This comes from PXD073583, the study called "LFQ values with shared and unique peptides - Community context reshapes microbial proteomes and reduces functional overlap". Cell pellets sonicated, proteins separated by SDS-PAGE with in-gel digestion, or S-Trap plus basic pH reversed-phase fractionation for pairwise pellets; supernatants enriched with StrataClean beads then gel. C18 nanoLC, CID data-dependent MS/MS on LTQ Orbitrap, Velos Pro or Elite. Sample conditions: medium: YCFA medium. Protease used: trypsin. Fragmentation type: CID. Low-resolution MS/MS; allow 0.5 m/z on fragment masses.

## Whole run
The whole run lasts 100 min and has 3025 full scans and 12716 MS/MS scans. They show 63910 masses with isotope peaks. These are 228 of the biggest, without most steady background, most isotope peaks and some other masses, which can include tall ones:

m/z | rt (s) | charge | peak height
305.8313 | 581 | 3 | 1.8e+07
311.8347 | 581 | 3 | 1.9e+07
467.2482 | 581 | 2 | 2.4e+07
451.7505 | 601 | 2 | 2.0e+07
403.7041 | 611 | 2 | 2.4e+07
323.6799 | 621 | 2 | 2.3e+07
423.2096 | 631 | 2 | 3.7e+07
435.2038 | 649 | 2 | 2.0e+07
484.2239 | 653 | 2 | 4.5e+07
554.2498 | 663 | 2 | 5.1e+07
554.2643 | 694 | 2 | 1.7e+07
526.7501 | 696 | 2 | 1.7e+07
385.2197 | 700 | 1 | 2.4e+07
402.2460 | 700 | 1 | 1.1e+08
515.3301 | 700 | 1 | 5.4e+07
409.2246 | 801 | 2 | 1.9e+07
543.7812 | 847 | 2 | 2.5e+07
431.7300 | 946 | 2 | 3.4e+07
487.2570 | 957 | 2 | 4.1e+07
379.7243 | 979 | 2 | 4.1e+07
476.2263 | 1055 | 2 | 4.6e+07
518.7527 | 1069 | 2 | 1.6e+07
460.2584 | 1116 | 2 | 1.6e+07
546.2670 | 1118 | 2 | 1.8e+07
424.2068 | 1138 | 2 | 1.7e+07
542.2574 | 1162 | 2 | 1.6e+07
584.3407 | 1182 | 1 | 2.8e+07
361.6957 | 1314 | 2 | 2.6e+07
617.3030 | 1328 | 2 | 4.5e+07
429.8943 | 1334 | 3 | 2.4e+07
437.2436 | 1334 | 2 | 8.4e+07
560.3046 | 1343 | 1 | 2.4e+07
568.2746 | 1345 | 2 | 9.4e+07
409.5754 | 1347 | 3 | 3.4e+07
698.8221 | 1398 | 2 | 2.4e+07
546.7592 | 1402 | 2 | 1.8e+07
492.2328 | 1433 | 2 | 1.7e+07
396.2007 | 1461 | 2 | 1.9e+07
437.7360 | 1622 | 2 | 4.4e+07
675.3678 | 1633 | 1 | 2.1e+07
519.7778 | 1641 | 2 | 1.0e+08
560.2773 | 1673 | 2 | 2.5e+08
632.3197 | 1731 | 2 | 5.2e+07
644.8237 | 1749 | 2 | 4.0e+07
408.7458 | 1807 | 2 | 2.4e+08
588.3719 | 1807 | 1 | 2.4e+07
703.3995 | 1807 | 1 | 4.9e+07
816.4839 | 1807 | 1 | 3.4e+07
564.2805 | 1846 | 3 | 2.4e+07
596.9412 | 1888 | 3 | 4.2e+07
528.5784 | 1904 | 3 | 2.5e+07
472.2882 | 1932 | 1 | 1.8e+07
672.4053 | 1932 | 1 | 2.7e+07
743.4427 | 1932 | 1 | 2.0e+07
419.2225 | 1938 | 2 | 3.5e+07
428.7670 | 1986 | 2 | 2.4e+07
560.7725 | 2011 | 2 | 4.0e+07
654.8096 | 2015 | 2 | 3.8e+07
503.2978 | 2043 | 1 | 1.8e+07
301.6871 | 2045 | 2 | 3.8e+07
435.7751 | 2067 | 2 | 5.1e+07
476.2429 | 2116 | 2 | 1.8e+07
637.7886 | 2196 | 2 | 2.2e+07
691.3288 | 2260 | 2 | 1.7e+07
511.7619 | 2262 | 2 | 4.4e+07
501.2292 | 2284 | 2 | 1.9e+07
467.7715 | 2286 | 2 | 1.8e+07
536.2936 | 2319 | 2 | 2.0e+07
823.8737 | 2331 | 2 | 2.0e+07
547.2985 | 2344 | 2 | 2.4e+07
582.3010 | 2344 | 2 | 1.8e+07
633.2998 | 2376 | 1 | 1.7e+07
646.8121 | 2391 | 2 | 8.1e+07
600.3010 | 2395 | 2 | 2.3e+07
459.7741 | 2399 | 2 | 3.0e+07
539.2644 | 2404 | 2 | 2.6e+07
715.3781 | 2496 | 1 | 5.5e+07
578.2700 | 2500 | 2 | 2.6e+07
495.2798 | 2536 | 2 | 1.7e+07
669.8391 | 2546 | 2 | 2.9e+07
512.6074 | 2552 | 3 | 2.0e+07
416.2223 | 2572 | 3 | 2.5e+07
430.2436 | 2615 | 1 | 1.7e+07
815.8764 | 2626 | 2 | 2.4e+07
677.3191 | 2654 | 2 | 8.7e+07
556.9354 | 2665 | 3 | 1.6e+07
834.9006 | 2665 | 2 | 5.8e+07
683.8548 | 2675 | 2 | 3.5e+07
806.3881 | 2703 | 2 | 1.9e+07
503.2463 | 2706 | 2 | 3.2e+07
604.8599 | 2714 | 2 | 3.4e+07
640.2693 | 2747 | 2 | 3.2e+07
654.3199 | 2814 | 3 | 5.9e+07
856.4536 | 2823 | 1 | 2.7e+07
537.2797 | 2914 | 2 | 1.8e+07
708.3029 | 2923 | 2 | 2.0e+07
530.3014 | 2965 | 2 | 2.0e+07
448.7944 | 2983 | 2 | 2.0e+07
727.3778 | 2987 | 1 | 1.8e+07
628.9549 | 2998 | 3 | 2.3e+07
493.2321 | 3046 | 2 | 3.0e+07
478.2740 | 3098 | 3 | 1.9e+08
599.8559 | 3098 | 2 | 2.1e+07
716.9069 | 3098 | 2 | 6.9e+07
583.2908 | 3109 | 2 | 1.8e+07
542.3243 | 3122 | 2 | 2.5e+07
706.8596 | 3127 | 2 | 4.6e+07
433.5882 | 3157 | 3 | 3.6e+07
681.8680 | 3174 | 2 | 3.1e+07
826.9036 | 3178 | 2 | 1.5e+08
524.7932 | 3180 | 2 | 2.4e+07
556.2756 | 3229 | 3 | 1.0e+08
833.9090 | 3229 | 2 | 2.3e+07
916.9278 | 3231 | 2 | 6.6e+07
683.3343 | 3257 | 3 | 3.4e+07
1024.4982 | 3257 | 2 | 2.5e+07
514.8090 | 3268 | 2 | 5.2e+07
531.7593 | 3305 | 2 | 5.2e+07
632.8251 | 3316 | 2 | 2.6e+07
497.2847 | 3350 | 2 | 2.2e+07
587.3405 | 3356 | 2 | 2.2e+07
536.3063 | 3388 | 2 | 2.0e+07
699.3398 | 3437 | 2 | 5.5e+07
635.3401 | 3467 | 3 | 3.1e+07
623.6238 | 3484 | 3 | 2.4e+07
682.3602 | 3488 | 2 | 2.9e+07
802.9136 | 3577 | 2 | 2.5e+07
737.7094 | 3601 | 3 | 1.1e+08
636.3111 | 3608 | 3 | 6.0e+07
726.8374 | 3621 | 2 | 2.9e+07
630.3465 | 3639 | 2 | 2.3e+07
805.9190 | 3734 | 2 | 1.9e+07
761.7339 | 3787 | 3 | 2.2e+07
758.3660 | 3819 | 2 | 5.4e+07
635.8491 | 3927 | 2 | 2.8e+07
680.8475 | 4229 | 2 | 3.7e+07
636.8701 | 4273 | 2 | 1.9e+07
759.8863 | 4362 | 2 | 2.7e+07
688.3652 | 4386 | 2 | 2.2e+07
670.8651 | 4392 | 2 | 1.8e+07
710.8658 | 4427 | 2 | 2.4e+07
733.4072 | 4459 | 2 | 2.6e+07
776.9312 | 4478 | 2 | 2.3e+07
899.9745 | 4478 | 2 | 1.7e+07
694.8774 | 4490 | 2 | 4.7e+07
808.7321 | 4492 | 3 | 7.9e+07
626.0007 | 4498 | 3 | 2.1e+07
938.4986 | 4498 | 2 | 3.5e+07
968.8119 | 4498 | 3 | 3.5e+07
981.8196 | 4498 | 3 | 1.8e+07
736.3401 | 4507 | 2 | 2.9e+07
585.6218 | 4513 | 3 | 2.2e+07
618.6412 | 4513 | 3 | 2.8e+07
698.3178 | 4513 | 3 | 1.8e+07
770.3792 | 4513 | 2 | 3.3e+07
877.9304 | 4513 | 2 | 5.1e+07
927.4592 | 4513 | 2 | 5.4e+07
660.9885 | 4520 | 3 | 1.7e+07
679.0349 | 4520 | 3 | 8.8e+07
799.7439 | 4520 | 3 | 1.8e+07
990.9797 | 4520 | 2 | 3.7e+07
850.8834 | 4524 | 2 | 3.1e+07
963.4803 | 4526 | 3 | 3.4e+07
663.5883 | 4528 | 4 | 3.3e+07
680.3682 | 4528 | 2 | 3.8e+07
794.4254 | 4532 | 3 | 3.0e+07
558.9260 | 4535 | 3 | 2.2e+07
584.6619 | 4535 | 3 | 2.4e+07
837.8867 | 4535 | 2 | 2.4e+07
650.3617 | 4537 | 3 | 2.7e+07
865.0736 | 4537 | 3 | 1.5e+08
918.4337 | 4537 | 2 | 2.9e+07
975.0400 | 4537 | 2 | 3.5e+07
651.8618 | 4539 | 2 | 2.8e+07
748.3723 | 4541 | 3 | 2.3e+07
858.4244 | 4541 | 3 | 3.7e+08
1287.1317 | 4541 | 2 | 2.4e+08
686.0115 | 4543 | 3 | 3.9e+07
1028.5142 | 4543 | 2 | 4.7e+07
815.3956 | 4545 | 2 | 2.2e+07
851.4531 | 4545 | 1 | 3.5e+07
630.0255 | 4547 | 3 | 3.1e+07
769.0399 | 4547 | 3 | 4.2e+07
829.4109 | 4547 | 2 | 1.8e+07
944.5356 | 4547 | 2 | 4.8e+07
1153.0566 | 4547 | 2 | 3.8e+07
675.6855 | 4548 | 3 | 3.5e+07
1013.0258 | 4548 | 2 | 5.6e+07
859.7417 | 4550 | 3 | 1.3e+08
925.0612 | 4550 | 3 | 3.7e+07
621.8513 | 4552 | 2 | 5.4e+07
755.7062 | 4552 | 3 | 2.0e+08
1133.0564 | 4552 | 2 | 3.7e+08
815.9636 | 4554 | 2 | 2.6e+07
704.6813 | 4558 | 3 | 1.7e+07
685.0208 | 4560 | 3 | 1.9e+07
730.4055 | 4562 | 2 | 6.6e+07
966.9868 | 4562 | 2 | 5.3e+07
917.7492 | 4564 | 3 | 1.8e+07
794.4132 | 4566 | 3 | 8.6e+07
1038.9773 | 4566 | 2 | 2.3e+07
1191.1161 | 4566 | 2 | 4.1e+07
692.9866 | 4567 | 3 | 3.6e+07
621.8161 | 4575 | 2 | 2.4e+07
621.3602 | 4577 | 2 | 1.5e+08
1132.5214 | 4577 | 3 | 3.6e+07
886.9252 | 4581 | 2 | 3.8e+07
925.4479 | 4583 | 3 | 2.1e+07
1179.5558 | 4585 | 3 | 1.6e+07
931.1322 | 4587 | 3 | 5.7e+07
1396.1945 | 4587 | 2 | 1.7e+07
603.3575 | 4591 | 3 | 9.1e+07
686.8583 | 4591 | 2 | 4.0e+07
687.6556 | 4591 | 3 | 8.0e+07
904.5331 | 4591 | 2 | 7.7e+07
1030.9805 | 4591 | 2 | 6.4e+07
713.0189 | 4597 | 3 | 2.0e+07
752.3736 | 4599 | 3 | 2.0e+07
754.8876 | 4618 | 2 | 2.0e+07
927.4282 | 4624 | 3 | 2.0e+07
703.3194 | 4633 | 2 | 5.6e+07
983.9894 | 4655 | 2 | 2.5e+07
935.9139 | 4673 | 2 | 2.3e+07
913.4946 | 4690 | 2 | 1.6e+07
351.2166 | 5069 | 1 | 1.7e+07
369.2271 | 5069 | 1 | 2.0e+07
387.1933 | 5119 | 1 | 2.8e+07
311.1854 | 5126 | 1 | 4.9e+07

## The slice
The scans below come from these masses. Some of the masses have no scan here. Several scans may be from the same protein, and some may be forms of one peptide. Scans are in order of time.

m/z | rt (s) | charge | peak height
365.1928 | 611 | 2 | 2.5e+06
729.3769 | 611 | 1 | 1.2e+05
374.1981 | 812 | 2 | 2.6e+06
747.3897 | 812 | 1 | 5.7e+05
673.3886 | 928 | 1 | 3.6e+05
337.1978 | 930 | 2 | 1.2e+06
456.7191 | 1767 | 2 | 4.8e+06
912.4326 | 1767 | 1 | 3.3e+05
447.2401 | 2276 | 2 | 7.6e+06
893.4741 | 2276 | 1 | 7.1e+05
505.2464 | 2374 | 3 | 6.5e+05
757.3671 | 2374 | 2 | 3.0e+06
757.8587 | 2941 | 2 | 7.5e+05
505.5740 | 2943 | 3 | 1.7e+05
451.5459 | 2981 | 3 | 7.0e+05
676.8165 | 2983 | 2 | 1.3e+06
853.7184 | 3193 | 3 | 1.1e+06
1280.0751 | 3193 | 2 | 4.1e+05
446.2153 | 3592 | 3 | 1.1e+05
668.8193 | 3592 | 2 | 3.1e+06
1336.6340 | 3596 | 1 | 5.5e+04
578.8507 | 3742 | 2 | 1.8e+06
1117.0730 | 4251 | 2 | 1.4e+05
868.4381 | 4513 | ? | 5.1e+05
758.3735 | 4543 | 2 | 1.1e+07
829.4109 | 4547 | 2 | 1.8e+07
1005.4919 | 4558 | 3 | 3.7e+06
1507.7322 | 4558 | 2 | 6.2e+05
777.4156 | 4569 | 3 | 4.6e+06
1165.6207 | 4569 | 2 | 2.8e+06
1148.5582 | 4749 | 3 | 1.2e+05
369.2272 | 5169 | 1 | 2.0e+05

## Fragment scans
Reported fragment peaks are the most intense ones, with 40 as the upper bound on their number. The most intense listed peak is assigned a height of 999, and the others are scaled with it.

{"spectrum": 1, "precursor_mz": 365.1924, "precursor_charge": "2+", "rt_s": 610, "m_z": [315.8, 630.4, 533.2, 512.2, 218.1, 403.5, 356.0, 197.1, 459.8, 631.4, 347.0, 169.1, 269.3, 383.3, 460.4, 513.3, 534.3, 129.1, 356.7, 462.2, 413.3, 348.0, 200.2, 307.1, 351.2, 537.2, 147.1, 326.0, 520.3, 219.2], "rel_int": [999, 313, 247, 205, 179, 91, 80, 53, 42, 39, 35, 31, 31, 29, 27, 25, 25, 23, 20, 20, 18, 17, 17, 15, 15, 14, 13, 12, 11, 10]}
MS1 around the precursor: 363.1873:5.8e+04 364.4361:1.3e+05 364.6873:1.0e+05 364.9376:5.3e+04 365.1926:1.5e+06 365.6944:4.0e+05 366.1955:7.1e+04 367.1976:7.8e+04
Peak assignments: 129.1 (y1-H2O) | 147.1 (y1) | 169.1 (a2) | 197.1 (b2) | 218.1 (y2) | 315.8 (y6(2+)) | 356.0 (precursor-H2O(2+)) | 383.3 (b4) | 512.2 (b5) | 513.3 (b5+i) | 533.2 (y5) | 534.3 (y5+i) | 630.4 (y6) | 631.4 (y6+i)
Peptide: VPADEAK
Certainty: very high, 99%
Source protein: ABC-type glycerol-3-phosphate transport system, substrate-binding protein (SAMN02745229_00490, A0A1M5T5D0, Butyrivibrio fibrisolvens)

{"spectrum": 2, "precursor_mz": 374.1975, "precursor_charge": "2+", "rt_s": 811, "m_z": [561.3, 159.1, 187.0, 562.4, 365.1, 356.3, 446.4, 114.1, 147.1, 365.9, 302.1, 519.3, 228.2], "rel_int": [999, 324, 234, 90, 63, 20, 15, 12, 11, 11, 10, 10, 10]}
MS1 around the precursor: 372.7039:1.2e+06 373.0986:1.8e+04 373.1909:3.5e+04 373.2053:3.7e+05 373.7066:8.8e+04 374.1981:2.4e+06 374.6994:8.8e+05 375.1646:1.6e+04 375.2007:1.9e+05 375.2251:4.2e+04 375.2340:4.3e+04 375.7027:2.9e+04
Peak assignments: 147.1 (y1) | 159.1 (a2) | 187.0 (b2) | 365.1 (precursor-H2O(2+)) | 561.3 (y5) | 562.4 (y5+i)
Peptide: SVDEVAK
Certainty: high, 95%
Source protein: ABC-type glycerol-3-phosphate transport system, substrate-binding protein (SAMN02745229_00490, A0A1M5T5D0, Butyrivibrio fibrisolvens)

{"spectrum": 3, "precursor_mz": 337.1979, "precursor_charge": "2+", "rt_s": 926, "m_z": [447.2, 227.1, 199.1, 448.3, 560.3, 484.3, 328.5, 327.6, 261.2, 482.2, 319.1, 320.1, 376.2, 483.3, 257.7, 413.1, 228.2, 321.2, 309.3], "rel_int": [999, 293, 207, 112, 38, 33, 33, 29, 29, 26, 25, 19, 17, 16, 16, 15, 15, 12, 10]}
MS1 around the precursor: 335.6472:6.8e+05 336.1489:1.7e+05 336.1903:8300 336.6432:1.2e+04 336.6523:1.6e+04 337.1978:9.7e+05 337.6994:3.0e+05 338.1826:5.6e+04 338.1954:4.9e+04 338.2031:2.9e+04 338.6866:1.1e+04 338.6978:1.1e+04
Peak assignments: 199.1 (a2) | 227.1 (b2) | 261.2 (y3) | 447.2 (y5) | 448.3 (y5+i) | 560.3 (y6)
Peptide: LIADGGK
Certainty: high, 85%
Source protein: Phosphoglycerate kinase (pgk, A0A1M6EF15, Butyrivibrio fibrisolvens)

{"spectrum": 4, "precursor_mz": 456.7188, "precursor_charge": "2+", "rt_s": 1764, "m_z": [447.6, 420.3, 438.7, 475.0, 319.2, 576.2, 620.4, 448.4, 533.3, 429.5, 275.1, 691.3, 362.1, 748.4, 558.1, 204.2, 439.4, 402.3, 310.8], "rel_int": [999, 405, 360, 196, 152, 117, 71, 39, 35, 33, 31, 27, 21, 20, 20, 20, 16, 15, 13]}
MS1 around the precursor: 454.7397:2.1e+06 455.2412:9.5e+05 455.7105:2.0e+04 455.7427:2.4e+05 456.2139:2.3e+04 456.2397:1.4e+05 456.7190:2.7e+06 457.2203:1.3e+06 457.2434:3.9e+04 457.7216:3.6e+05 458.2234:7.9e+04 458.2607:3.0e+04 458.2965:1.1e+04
Peak assignments: 204.2 (y2) | 275.1 (b2-H2O) | 319.2 (y3) | 362.1 (b3-H2O) | 402.3 (y4-H2O) | 420.3 (y4) | 447.6 (precursor-H2O(2+)) | 533.3 (y5) | 576.2 (b5-H2O) | 620.4 (y6) | 691.3 (b6-H2O) | 748.4 (b7-H2O)
Peptide: EYSLTDGK
Certainty: very high, 99%
Source protein: ABC-type glycerol-3-phosphate transport system, substrate-binding protein (SAMN02745229_00490, A0A1M5T5D0, Butyrivibrio fibrisolvens)

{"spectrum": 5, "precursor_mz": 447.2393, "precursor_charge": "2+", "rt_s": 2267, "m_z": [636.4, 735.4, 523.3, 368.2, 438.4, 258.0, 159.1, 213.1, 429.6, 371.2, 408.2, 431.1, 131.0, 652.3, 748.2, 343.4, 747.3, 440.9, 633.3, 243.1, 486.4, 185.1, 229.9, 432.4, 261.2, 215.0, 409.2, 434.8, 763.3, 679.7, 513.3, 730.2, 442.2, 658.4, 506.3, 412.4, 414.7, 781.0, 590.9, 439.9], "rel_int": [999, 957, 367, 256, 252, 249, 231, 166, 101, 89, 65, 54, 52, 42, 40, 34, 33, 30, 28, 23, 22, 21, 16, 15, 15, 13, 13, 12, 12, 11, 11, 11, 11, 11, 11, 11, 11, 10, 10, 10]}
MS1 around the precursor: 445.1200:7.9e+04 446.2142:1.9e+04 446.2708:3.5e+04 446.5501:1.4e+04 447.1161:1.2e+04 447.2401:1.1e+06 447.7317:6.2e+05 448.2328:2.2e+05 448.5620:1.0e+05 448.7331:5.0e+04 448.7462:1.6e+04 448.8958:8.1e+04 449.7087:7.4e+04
Peak assignments: 131.0 (a2) | 159.1 (b2) | 243.1 (y2-H2O) | 258.0 (b3) | 343.4 (a4) | 368.2 (y6(2+)) | 371.2 (b4) | 408.2 (y3) | 409.2 (y3+i) | 438.4 (precursor-H2O(2+)) | 486.4 (b5) | 523.3 (y4) | 633.3 (b6) | 636.4 (y5) | 735.4 (y6) | 747.3 (b7)
Peptide: SAVIDFNK
Certainty: very high, 99%
Source protein: ABC-type glycerol-3-phosphate transport system, substrate-binding protein (SAMN02745229_00490, A0A1M5T5D0, Butyrivibrio fibrisolvens)

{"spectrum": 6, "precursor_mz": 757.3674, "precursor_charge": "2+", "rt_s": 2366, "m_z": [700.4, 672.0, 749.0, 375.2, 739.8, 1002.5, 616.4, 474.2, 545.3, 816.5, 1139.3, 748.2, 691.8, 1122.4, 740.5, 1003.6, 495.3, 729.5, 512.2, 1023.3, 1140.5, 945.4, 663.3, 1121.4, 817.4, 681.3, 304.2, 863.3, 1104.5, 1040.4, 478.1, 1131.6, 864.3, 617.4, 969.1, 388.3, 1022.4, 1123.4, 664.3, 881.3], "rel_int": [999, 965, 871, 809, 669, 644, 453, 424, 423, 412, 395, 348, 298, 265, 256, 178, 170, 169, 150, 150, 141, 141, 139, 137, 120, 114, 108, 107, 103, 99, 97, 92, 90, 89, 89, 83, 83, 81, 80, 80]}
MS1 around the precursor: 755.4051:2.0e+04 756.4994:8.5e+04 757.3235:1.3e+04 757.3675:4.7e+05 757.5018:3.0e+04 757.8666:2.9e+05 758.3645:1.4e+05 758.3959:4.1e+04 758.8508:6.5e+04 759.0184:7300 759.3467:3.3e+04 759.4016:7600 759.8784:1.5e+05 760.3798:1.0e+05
Peak assignments: 304.2 (y2) | 375.2 (y3) | 474.2 (y4) | 495.3 (b5-NH3) | 512.2 (b5) | 545.3 (y5) | 616.4 (y6) | 617.4 (y6+i) | 672.0 (y13(2+)) | 681.3 (b7-NH3) | 700.4 (y14(2+)) | 729.5 (y7) | 748.2 (precursor-H2O(2+)) | 816.5 (y8) | 817.4 (y8+i) | 881.3 (b9-NH3) | 945.4 (y9) | 1002.5 (y10) | 1003.6 (y10+i) | 1022.4 (b11-H2O) | 1040.4 (b11) | 1131.6 (y11)
Peptide: NGPNEGESLAAVAER
Certainty: very high, 99%
Source protein: Phosphoglycerate kinase (pgk, A0A1M6EF15, Butyrivibrio fibrisolvens)

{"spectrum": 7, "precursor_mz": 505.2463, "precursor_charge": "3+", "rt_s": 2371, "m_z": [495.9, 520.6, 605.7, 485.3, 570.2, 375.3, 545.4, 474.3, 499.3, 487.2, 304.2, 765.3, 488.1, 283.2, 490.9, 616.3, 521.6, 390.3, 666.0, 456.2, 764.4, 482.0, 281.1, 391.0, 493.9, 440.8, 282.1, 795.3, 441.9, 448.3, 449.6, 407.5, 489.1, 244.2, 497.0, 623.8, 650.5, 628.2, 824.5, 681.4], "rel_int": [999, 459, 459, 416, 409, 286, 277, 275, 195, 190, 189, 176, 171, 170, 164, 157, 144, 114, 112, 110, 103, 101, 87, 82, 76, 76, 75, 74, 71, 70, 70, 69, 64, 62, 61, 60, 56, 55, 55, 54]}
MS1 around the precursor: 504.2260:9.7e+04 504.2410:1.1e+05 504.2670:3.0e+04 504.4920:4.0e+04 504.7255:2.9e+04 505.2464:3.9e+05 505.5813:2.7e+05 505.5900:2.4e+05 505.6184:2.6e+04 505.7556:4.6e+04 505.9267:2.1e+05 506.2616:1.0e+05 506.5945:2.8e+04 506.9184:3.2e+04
The same neutral mass as scan 6, in a different charge state and at about the same time. Shared peaks include that scan's y2, y3, y4, y5 and y6.
Peak assignments: 304.2 (y2) | 375.3 (y3) | 440.8 (b9-H2O(2+)) | 456.2 (y4-H2O) | 474.3 (y4) | 485.3 (b10(2+)) | 499.3 (precursor-H2O(3+)) | 520.6 (b11(2+)) | 545.4 (y5) | 570.2 (b12(2+)) | 605.7 (b13(2+)) | 616.3 (y6)
Peptide: NGPNEGESLAAVAER
Certainty: high, 90%
Source protein: Phosphoglycerate kinase (pgk, A0A1M6EF15, Butyrivibrio fibrisolvens)

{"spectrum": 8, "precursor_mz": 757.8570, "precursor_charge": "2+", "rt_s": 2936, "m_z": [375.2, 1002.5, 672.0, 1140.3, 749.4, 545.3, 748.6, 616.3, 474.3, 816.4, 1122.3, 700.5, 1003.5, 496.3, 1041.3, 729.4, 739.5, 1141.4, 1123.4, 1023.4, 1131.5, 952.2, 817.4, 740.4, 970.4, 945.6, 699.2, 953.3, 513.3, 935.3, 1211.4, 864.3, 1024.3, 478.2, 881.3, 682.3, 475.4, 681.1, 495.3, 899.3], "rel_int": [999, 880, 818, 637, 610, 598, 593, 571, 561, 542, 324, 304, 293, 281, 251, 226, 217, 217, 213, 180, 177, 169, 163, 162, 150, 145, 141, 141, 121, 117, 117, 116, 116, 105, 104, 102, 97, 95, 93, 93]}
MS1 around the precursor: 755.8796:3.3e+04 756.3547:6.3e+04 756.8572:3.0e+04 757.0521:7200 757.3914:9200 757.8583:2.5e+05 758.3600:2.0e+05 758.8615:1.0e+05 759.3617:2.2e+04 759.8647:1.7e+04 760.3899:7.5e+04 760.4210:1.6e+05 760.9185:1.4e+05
Compared with scan 6, this peptide measures about 0.98 Da heavier. Shared peaks include that scan's y6, y7, y8, y9, y10, y11, y13(2+) and y14(2+).
Peak assignments: 375.2 (y3) | 474.3 (y4) | 475.4 (y4+i) | 495.3 (b5-H2O) | 496.3 (b5-NH3) | 513.3 (b5) | 545.3 (y5) | 616.3 (y6) | 672.0 (y13(2+)) | 681.1 (b7-H2O) | 682.3 (b7-NH3) | 699.2 (b7) | 700.5 (y14(2+)) | 729.4 (y7) | 748.6 (precursor-H2O(2+)) | 816.4 (y8) | 817.4 (y8+i) | 881.3 (b9-H2O) | 899.3 (b9) | 945.6 (y9) | 970.4 (b10) | 1002.5 (y10) | 1003.5 (y10+i) | 1023.4 (b11-H2O) | 1024.3 (b11-H2O+i) | 1041.3 (b11) | 1131.5 (y11)
Peptide: N(deam)GPNEGESLAAVAER
Certainty: very high, 98%
Source protein: Phosphoglycerate kinase (pgk, A0A1M6EF15, Butyrivibrio fibrisolvens)

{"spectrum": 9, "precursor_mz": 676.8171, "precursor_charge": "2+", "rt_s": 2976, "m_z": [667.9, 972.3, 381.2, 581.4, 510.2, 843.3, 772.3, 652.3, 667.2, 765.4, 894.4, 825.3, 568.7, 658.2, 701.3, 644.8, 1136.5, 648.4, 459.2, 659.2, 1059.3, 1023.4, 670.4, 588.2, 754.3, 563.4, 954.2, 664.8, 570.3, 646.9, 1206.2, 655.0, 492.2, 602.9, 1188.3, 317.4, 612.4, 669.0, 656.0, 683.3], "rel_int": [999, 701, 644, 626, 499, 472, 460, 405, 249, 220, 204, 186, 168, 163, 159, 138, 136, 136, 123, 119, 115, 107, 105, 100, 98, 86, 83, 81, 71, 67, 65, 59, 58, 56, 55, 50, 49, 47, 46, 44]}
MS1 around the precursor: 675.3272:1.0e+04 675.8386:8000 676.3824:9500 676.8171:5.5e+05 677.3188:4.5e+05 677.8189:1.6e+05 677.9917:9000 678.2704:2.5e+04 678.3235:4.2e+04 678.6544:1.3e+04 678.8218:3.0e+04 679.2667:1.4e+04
Peak assignments: 381.2 (y3) | 459.2 (b4) | 492.2 (y4-H2O) | 510.2 (y4) | 568.7 (y10(2+)) | 570.3 (b5-H2O) | 581.4 (y5) | 588.2 (b5) | 652.3 (y6) | 667.9 (precursor-H2O(2+)) | 683.3 (b6-H2O) | 701.3 (b6) | 754.3 (b7-H2O) | 765.4 (y7) | 772.3 (b7) | 825.3 (b8-H2O) | 843.3 (b8) | 894.4 (y8) | 972.3 (b9) | 1023.4 (y9) | 1059.3 (b10) | 1136.5 (y10) | 1188.3 (b11-H2O)
Peptide: SELEELAAESM(ox)K
Certainty: very high, 99%
Source protein: ABC-type glycerol-3-phosphate transport system, substrate-binding protein (SAMN02745229_00490, A0A1M5T5D0, Butyrivibrio fibrisolvens)

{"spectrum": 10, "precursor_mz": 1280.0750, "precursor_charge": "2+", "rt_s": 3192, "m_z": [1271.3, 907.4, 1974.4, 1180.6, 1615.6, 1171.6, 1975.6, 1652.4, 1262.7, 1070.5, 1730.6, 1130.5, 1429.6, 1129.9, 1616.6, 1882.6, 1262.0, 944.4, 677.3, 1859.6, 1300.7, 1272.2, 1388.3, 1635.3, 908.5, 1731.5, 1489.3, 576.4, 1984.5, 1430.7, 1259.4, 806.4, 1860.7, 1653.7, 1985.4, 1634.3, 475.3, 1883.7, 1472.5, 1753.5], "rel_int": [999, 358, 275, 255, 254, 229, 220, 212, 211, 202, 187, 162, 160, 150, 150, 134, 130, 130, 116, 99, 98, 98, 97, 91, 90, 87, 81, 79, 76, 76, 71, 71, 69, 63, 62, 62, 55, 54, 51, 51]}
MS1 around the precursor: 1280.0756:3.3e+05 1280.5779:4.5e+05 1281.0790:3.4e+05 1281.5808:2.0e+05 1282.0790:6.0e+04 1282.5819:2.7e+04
Peak assignments: 475.3 (y5) | 576.4 (y6) | 677.3 (y7) | 806.4 (y8) | 907.4 (y9) | 908.5 (y9+i) | 944.4 (b8) | 1070.5 (y10) | 1129.9 (y20(2+)) | 1130.5 (b10) | 1171.6 (y11) | 1180.6 (y21(2+)) | 1259.4 (b11) | 1271.3 (precursor-H2O(2+)) | 1300.7 (y12) | 1388.3 (b12) | 1429.6 (y13) | 1430.7 (y13+i) | 1472.5 (b13-NH3) | 1489.3 (b13) | 1615.6 (y15) | 1616.6 (y15+i) | 1634.3 (b14-H2O) | 1652.4 (b14) | 1730.6 (y16) | 1731.5 (y16+i) | 1753.5 (b15) | 1859.6 (y17) | 1860.7 (y17+i) | 1882.6 (b16) | 1883.7 (b16+i)
Peptide: AQTWVNEDGEEETYTETTTIGGK
Certainty: very high, 99%
Source protein: ABC-type glycerol-3-phosphate transport system, substrate-binding protein (SAMN02745229_00490, A0A1M5T5D0, Butyrivibrio fibrisolvens)

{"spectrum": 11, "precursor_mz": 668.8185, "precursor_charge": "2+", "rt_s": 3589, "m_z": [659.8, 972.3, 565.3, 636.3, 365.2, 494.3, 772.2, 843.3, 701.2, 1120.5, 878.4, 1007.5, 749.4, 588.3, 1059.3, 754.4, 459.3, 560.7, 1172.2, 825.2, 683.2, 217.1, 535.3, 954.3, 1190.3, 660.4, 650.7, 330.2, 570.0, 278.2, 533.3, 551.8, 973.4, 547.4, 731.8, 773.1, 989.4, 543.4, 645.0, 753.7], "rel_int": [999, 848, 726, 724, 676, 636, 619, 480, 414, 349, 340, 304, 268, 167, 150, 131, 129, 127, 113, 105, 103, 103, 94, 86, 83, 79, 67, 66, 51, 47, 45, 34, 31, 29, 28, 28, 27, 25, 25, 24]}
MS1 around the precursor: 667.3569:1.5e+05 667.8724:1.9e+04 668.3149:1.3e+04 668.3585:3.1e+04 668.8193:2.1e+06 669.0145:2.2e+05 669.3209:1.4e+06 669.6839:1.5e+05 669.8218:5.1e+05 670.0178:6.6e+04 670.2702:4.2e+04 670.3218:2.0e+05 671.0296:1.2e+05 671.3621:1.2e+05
Against scan 9, the neutral mass is about 16.00 Da lighter. Recurring here: that scan's b4, b5, b6, b7, b8, b9 and b10. Shifted by that mass: that scan's y3 to 365.2, y4 to 494.3, y5 to 565.3, y6 to 636.3, y7 to 749.4.
Peak assignments: 217.1 (b2) | 278.2 (y2) | 330.2 (b3) | 365.2 (y3) | 459.3 (b4) | 494.3 (y4) | 551.8 (y10-H2O(2+)) | 560.7 (y10(2+)) | 565.3 (y5) | 570.0 (b5-H2O) | 588.3 (b5) | 636.3 (y6) | 659.8 (precursor-H2O(2+)) | 683.2 (b6-H2O) | 701.2 (b6) | 749.4 (y7) | 754.4 (b7-H2O) | 772.2 (b7) | 773.1 (b7+i) | 825.2 (b8-H2O) | 843.3 (b8) | 878.4 (y8) | 954.3 (b9-H2O) | 972.3 (b9) | 973.4 (b9+i) | 989.4 (y9-H2O) | 1007.5 (y9) | 1059.3 (b10) | 1120.5 (y10) | 1190.3 (b11)
Peptide: SELEELAAESMK
Certainty: very high, 99%
Source protein: ABC-type glycerol-3-phosphate transport system, substrate-binding protein (SAMN02745229_00490, A0A1M5T5D0, Butyrivibrio fibrisolvens)

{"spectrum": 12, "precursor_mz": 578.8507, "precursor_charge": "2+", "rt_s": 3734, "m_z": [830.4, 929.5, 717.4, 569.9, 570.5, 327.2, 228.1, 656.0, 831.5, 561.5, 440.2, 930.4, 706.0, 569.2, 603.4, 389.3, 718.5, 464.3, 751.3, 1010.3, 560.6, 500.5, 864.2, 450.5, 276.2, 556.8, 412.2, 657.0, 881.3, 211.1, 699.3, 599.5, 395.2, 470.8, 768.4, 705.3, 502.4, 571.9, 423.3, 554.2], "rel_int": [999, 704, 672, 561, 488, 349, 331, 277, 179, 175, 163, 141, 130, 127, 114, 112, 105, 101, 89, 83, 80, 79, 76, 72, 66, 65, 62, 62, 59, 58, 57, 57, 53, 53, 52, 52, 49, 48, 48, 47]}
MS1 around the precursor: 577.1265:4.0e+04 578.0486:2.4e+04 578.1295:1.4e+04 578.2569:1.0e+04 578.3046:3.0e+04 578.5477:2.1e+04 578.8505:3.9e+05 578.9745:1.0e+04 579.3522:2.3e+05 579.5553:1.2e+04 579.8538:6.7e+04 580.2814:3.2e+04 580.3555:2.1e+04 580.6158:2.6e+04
Peak assignments: 211.1 (b2-NH3) | 228.1 (b2) | 276.2 (y2) | 327.2 (b3) | 389.3 (y3) | 412.2 (a4) | 423.3 (b4-NH3) | 440.2 (b4) | 502.4 (y4) | 554.2 (b5) | 569.9 (precursor-H2O(2+)) | 603.4 (y5) | 699.3 (y6-H2O) | 717.4 (y6) | 718.5 (y6+i) | 751.3 (b7-NH3) | 768.4 (b7) | 830.4 (y7) | 831.5 (y7+i) | 881.3 (b8) | 929.5 (y8) | 930.4 (y8+i) | 1010.3 (b9)
Peptide: LNVINTLLEK
Certainty: very high, 99%
Source protein: Phosphoglycerate kinase (pgk, A0A1M6EF15, Butyrivibrio fibrisolvens)

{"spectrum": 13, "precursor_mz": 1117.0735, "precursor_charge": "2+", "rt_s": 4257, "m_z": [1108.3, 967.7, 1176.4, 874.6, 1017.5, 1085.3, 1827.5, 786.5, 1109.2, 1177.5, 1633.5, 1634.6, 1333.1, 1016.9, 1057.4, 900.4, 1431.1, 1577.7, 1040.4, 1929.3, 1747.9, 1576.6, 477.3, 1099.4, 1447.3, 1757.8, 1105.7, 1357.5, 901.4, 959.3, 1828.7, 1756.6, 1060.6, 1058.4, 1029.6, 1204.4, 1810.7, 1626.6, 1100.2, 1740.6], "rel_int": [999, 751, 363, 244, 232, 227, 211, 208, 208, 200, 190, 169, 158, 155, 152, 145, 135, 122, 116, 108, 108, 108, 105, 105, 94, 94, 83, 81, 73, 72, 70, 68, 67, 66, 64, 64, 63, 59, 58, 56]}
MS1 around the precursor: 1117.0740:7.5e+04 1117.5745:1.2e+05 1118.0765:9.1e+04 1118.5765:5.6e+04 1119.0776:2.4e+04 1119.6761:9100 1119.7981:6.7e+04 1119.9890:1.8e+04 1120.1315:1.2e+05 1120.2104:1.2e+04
Peak assignments: 477.3 (y5) | 786.5 (y8) | 874.6 (y17(2+)) | 900.4 (y9) | 967.7 (y18(2+)) | 1016.9 (y19(2+)) | 1029.6 (y10) | 1040.4 (b10-NH3) | 1057.4 (b10) | 1058.4 (b10+i) | 1108.3 (precursor-H2O(2+)) | 1176.4 (y11) | 1177.5 (y11+i) | 1204.4 (b11) | 1447.3 (b13) | 1576.6 (y15) | 1577.7 (y15+i) | 1626.6 (b15-NH3) | 1633.5 (y16) | 1634.6 (y16+i) | 1747.9 (y17) | 1756.6 (b16) | 1810.7 (b17-NH3)
Peptide: TVVWNGPM(ox)GVFENPVLATGTK
Certainty: very high, 99%
Source protein: Phosphoglycerate kinase (pgk, A0A1M6EF15, Butyrivibrio fibrisolvens)

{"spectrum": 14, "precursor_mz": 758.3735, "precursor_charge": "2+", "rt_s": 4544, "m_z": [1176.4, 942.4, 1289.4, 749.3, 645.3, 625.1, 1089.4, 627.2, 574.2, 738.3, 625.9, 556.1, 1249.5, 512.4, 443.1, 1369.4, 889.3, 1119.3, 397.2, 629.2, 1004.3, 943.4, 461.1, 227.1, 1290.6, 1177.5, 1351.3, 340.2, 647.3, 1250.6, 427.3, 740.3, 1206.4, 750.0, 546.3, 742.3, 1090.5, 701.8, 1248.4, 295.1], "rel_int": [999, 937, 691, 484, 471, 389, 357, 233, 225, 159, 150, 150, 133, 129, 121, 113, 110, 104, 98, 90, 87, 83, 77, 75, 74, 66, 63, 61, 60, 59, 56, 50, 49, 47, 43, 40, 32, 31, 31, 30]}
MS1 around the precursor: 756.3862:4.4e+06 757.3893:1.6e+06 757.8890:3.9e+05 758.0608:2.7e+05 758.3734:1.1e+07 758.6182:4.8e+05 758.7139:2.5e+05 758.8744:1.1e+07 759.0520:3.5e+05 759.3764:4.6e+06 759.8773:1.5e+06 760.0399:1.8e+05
Peak assignments: 227.1 (b2) | 340.2 (b3) | 397.2 (y3) | 427.3 (b4) | 512.4 (y4) | 546.3 (a5) | 556.1 (b5-H2O) | 574.2 (b5) | 627.2 (y5) | 645.3 (y10(2+)) | 701.8 (y11(2+)) | 738.3 (y6-H2O) | 742.3 (b6-H2O) | 749.3 (precursor-H2O(2+)) | 889.3 (b7) | 942.4 (y7) | 943.4 (y7+i) | 1004.3 (b8) | 1089.4 (y8) | 1090.5 (y8+i) | 1119.3 (b9) | 1176.4 (y9) | 1177.5 (y9+i) | 1206.4 (b10) | 1289.4 (y10) | 1290.6 (y10+i) | 1369.4 (b11)
Peptide: LLISFWEDDSYK
Certainty: very high, 99%
Source protein: ABC-type glycerol-3-phosphate transport system, substrate-binding protein (SAMN02745229_00490, A0A1M5T5D0, Butyrivibrio fibrisolvens)

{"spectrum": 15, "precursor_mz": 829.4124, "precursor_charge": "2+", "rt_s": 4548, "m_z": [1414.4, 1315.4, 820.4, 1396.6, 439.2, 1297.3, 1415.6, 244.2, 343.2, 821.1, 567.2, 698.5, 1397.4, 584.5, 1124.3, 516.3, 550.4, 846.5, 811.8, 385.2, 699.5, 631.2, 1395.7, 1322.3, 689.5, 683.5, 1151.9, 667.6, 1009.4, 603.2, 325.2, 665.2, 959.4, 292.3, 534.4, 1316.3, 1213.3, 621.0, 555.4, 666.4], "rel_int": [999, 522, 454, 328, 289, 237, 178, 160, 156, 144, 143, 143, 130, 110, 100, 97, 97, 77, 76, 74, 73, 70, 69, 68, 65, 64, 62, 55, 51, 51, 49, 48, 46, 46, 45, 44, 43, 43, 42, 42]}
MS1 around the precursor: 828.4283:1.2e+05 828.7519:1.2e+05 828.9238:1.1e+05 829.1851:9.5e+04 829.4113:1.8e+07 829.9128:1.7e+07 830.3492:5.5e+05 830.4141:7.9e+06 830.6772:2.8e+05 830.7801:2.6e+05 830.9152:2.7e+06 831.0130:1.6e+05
Peak assignments: 244.2 (y2) | 325.2 (y3-H2O) | 343.2 (y3) | 439.2 (y4-NH3) | 516.3 (b5-H2O) | 534.4 (b5) | 567.2 (y5-H2O) | 631.2 (b6-H2O) | 689.5 (y12-H2O(2+)) | 698.5 (y12(2+)) | 820.4 (precursor-H2O(2+)) | 846.5 (y7) | 959.4 (b8) | 1009.4 (y8) | 1124.3 (y9) | 1315.4 (b11) | 1316.3 (b11+i) | 1395.7 (y12) | 1396.6 (b12-H2O) | 1397.4 (b12-H2O+i) | 1414.4 (b12) | 1415.6 (b12+i)
Peptide: FDTGLDYFNEIVPK
Certainty: very high, 99%
Source protein: ABC-type glycerol-3-phosphate transport system, substrate-binding protein (SAMN02745229_00490, A0A1M5T5D0, Butyrivibrio fibrisolvens)

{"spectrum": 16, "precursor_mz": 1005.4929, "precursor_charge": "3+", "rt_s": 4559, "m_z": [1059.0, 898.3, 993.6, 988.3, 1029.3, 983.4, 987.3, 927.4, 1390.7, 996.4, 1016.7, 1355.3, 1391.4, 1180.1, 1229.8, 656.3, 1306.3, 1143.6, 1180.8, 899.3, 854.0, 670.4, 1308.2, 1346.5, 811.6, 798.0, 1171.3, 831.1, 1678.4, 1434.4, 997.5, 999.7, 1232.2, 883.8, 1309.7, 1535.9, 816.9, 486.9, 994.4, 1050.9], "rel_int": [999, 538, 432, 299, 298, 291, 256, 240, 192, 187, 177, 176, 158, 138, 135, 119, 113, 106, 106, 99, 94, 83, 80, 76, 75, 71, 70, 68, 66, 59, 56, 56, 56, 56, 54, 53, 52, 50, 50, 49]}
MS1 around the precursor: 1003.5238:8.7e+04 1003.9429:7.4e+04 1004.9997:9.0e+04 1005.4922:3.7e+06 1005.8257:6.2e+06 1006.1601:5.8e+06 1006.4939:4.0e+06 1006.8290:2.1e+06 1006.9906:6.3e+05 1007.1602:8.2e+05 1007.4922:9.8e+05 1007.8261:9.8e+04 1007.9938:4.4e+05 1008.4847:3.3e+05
Peak assignments: 656.3 (b6) | 670.4 (y6) | 811.6 (b16(2+)) | 854.0 (y15(2+)) | 898.3 (y8) | 899.3 (y8+i) | 927.4 (b18-H2O(2+)) | 983.4 (b10) | 993.6 (b19(2+)) | 999.7 (precursor-H2O(3+)) | 1016.7 (y18(2+)) | 1029.3 (y9) | 1059.0 (b20(2+)) | 1143.6 (y10) | 1180.1 (y22(2+)) | 1229.8 (y23(2+)) | 1306.3 (y11) | 1346.5 (b25-H2O(2+)) | 1355.3 (b25(2+))
Peptide: LNTDIVGGNVPDIILSSYNMPMDSYASK
Certainty: high, 90%
Source protein: ABC-type glycerol-3-phosphate transport system, substrate-binding protein (SAMN02745229_00490, A0A1M5T5D0, Butyrivibrio fibrisolvens)

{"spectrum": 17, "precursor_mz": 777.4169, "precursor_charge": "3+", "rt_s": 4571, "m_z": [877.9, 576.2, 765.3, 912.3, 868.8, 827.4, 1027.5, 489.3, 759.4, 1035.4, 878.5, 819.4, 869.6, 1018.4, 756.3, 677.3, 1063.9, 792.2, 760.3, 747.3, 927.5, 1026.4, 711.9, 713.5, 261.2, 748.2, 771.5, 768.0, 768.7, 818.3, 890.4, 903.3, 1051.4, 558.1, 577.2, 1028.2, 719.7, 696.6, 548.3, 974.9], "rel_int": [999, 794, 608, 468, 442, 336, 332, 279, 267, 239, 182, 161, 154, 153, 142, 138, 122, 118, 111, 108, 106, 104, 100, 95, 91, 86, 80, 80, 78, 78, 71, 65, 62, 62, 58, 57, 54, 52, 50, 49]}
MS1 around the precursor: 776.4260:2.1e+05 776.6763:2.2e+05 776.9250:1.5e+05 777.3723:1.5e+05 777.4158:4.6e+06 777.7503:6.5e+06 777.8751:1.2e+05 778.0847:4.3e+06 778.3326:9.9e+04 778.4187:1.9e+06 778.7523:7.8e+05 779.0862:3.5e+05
Peak assignments: 261.2 (y3) | 489.3 (y5) | 548.3 (a5) | 576.2 (y6) | 577.2 (y6+i) | 677.3 (y7) | 711.9 (b13-H2O(2+)) | 756.3 (b14(2+)) | 771.5 (precursor-H2O(3+)) | 792.2 (b15(2+) or y16-H2O(2+)) | 818.3 (b16-H2O(2+)) | 819.4 (y9) | 827.4 (b16(2+)) | 868.8 (b17-H2O(2+) or y18-H2O(2+)) | 877.9 (y18(2+) or b17(2+)) | 890.4 (y10) | 912.3 (b18-H2O(2+)) | 927.5 (y19(2+)) | 1027.5 (y21(2+)) | 1063.9 (b21(2+) or b10)
Peptide: LYSLVPGFSVYTIAAATSDLGGK
Certainty: very high, 99%
Source protein: ABC-type glycerol-3-phosphate transport system, substrate-binding protein (SAMN02745229_00490, A0A1M5T5D0, Butyrivibrio fibrisolvens)

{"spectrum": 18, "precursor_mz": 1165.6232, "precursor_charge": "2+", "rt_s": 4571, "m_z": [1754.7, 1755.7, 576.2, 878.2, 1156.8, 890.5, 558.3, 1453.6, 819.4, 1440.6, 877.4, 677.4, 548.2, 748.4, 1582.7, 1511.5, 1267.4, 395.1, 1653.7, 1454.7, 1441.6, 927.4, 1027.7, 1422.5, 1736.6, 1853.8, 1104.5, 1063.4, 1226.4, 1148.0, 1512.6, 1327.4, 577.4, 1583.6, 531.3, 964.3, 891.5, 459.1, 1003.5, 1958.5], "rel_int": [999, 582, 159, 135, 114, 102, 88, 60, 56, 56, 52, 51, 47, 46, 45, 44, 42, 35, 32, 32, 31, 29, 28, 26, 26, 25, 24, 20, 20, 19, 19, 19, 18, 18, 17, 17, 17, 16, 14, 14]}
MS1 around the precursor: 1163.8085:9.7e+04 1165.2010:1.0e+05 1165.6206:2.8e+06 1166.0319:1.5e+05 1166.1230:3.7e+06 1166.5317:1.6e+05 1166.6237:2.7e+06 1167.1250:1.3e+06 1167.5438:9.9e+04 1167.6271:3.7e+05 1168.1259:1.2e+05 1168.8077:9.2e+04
The same neutral mass as scan 17, in a different charge state and at about the same time. Shared peaks include that scan's y7, y9, y10, y19(2+) and y21(2+).
Peak assignments: 459.1 (b4-H2O) | 548.2 (a5) | 558.3 (b5-H2O) | 576.2 (b5 or y6) | 677.4 (y7) | 748.4 (y8) | 819.4 (y9) | 877.4 (b8) | 878.2 (y18(2+)) | 890.5 (y10) | 891.5 (y10+i) | 927.4 (y19(2+)) | 964.3 (b9) | 1027.7 (y21(2+)) | 1063.4 (b10) | 1104.5 (y12) | 1156.8 (precursor-H2O(2+)) | 1226.4 (b11) | 1267.4 (y13) | 1422.5 (b13-H2O) | 1440.6 (b13) | 1441.6 (b13+i) | 1453.6 (y15) | 1454.7 (y15+i) | 1511.5 (b14) | 1512.6 (b14+i) | 1653.7 (b16) | 1754.7 (y18) | 1755.7 (y18+i) | 1853.8 (y19)
Peptide: LYSLVPGFSVYTIAAATSDLGGK
Certainty: very high, 99%
Source protein: ABC-type glycerol-3-phosphate transport system, substrate-binding protein (SAMN02745229_00490, A0A1M5T5D0, Butyrivibrio fibrisolvens)

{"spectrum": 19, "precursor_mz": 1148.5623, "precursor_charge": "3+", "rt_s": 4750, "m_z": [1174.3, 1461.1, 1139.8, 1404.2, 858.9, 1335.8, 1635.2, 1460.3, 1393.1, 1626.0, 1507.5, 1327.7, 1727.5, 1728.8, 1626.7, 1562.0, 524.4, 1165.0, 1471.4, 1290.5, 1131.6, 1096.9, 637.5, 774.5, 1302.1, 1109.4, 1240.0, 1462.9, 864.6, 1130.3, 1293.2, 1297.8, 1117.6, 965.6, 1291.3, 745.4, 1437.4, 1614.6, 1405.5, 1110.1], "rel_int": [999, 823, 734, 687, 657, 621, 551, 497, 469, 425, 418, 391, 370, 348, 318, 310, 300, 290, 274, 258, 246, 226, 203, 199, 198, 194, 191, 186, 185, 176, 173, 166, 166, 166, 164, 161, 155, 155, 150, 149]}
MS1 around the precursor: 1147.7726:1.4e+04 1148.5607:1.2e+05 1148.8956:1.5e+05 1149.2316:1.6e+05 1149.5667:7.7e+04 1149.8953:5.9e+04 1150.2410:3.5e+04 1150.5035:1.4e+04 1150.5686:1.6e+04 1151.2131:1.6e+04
Peak assignments: 524.4 (y4) | 637.5 (y5) | 774.5 (b7) | 864.6 (y7) | 965.6 (y8) | 1109.4 (y19(2+)) | 1165.0 (y20-H2O(2+)) | 1174.3 (y20(2+)) | 1240.0 (b22(2+)) | 1290.5 (b23(2+)) | 1297.8 (b12) | 1335.8 (y23(2+)) | 1393.1 (y24(2+)) | 1404.2 (b25(2+)) | 1461.1 (b26(2+)) | 1507.5 (y26(2+)) | 1562.0 (b28(2+)) | 1614.6 (b15) | 1626.7 (b29-H2O(2+)) | 1635.2 (b29(2+))
Peptide: GLFLDLDPLIEADSDINMDDYLTNIIDSFR
Certainty: high, 90%
Source protein: ABC-type glycerol-3-phosphate transport system, substrate-binding protein (SAMN02745229_00490, A0A1M5T5D0, Butyrivibrio fibrisolvens)

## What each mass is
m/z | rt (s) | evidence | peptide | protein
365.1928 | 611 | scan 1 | VPADEAK | ABC-type glycerol-3-phosphate transport system, substrate-binding protein (A0A1M5T5D0)
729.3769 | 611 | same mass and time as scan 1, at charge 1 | VPADEAK | ABC-type glycerol-3-phosphate transport system, substrate-binding protein (A0A1M5T5D0)
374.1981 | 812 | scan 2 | SVDEVAK | ABC-type glycerol-3-phosphate transport system, substrate-binding protein (A0A1M5T5D0)
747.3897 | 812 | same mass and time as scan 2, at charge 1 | SVDEVAK | ABC-type glycerol-3-phosphate transport system, substrate-binding protein (A0A1M5T5D0)
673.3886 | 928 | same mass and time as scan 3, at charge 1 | LIADGGK | pgk
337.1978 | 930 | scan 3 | LIADGGK | pgk
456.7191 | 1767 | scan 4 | EYSLTDGK | ABC-type glycerol-3-phosphate transport system, substrate-binding protein (A0A1M5T5D0)
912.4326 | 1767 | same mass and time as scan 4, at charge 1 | EYSLTDGK | ABC-type glycerol-3-phosphate transport system, substrate-binding protein (A0A1M5T5D0)
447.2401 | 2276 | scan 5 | SAVIDFNK | ABC-type glycerol-3-phosphate transport system, substrate-binding protein (A0A1M5T5D0)
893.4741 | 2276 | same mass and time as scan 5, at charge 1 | SAVIDFNK | ABC-type glycerol-3-phosphate transport system, substrate-binding protein (A0A1M5T5D0)
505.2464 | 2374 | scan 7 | NGPNEGESLAAVAER | pgk
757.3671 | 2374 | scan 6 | NGPNEGESLAAVAER | pgk
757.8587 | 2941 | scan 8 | N(deam)GPNEGESLAAVAER | pgk
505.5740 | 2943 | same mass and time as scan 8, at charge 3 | N(deam)GPNEGESLAAVAER | pgk
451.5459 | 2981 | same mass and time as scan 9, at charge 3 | SELEELAAESM(ox)K | ABC-type glycerol-3-phosphate transport system, substrate-binding protein (A0A1M5T5D0)
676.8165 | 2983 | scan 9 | SELEELAAESM(ox)K | ABC-type glycerol-3-phosphate transport system, substrate-binding protein (A0A1M5T5D0)
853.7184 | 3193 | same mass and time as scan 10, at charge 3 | AQTWVNEDGEEETYTETTTIGGK | ABC-type glycerol-3-phosphate transport system, substrate-binding protein (A0A1M5T5D0)
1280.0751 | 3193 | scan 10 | AQTWVNEDGEEETYTETTTIGGK | ABC-type glycerol-3-phosphate transport system, substrate-binding protein (A0A1M5T5D0)
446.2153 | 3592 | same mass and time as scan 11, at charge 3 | SELEELAAESMK | ABC-type glycerol-3-phosphate transport system, substrate-binding protein (A0A1M5T5D0)
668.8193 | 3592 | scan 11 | SELEELAAESMK | ABC-type glycerol-3-phosphate transport system, substrate-binding protein (A0A1M5T5D0)
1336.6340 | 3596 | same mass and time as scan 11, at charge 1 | SELEELAAESMK | ABC-type glycerol-3-phosphate transport system, substrate-binding protein (A0A1M5T5D0)
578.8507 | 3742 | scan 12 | LNVINTLLEK | pgk
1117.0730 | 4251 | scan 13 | TVVWNGPM(ox)GVFENPVLATGTK | pgk
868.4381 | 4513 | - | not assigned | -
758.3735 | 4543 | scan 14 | LLISFWEDDSYK | ABC-type glycerol-3-phosphate transport system, substrate-binding protein (A0A1M5T5D0)
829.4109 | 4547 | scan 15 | FDTGLDYFNEIVPK | ABC-type glycerol-3-phosphate transport system, substrate-binding protein (A0A1M5T5D0)
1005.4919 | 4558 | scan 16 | LNTDIVGGNVPDIILSSYNMPMDSYASK | ABC-type glycerol-3-phosphate transport system, substrate-binding protein (A0A1M5T5D0)
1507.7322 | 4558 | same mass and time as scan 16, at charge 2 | LNTDIVGGNVPDIILSSYNMPMDSYASK | ABC-type glycerol-3-phosphate transport system, substrate-binding protein (A0A1M5T5D0)
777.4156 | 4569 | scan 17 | LYSLVPGFSVYTIAAATSDLGGK | ABC-type glycerol-3-phosphate transport system, substrate-binding protein (A0A1M5T5D0)
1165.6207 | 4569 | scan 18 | LYSLVPGFSVYTIAAATSDLGGK | ABC-type glycerol-3-phosphate transport system, substrate-binding protein (A0A1M5T5D0)
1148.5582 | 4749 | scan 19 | GLFLDLDPLIEADSDINMDDYLTNIIDSFR | ABC-type glycerol-3-phosphate transport system, substrate-binding protein (A0A1M5T5D0)
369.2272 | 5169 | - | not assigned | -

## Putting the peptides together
- Scans 1, 2, 4, 5, 9, 10, 11, 14, 15, 16, 17, 18 and 19: 11 peptides of ABC-type glycerol-3-phosphate transport system, substrate-binding protein (SAMN02745229_00490, A0A1M5T5D0, Butyrivibrio fibrisolvens). These scans cover residues 203-216, 220-231, 234-241, 331-337, 355-362, 390-447, 452-474, 650-684 and 733-739 of its 753 residues.
- Scans 3, 6, 7, 8, 12 and 13: 4 peptides of Phosphoglycerate kinase (pgk, A0A1M6EF15, Butyrivibrio fibrisolvens). These scans cover residues 49-55, 67-81, 215-224 and 330-350 of its 412 residues.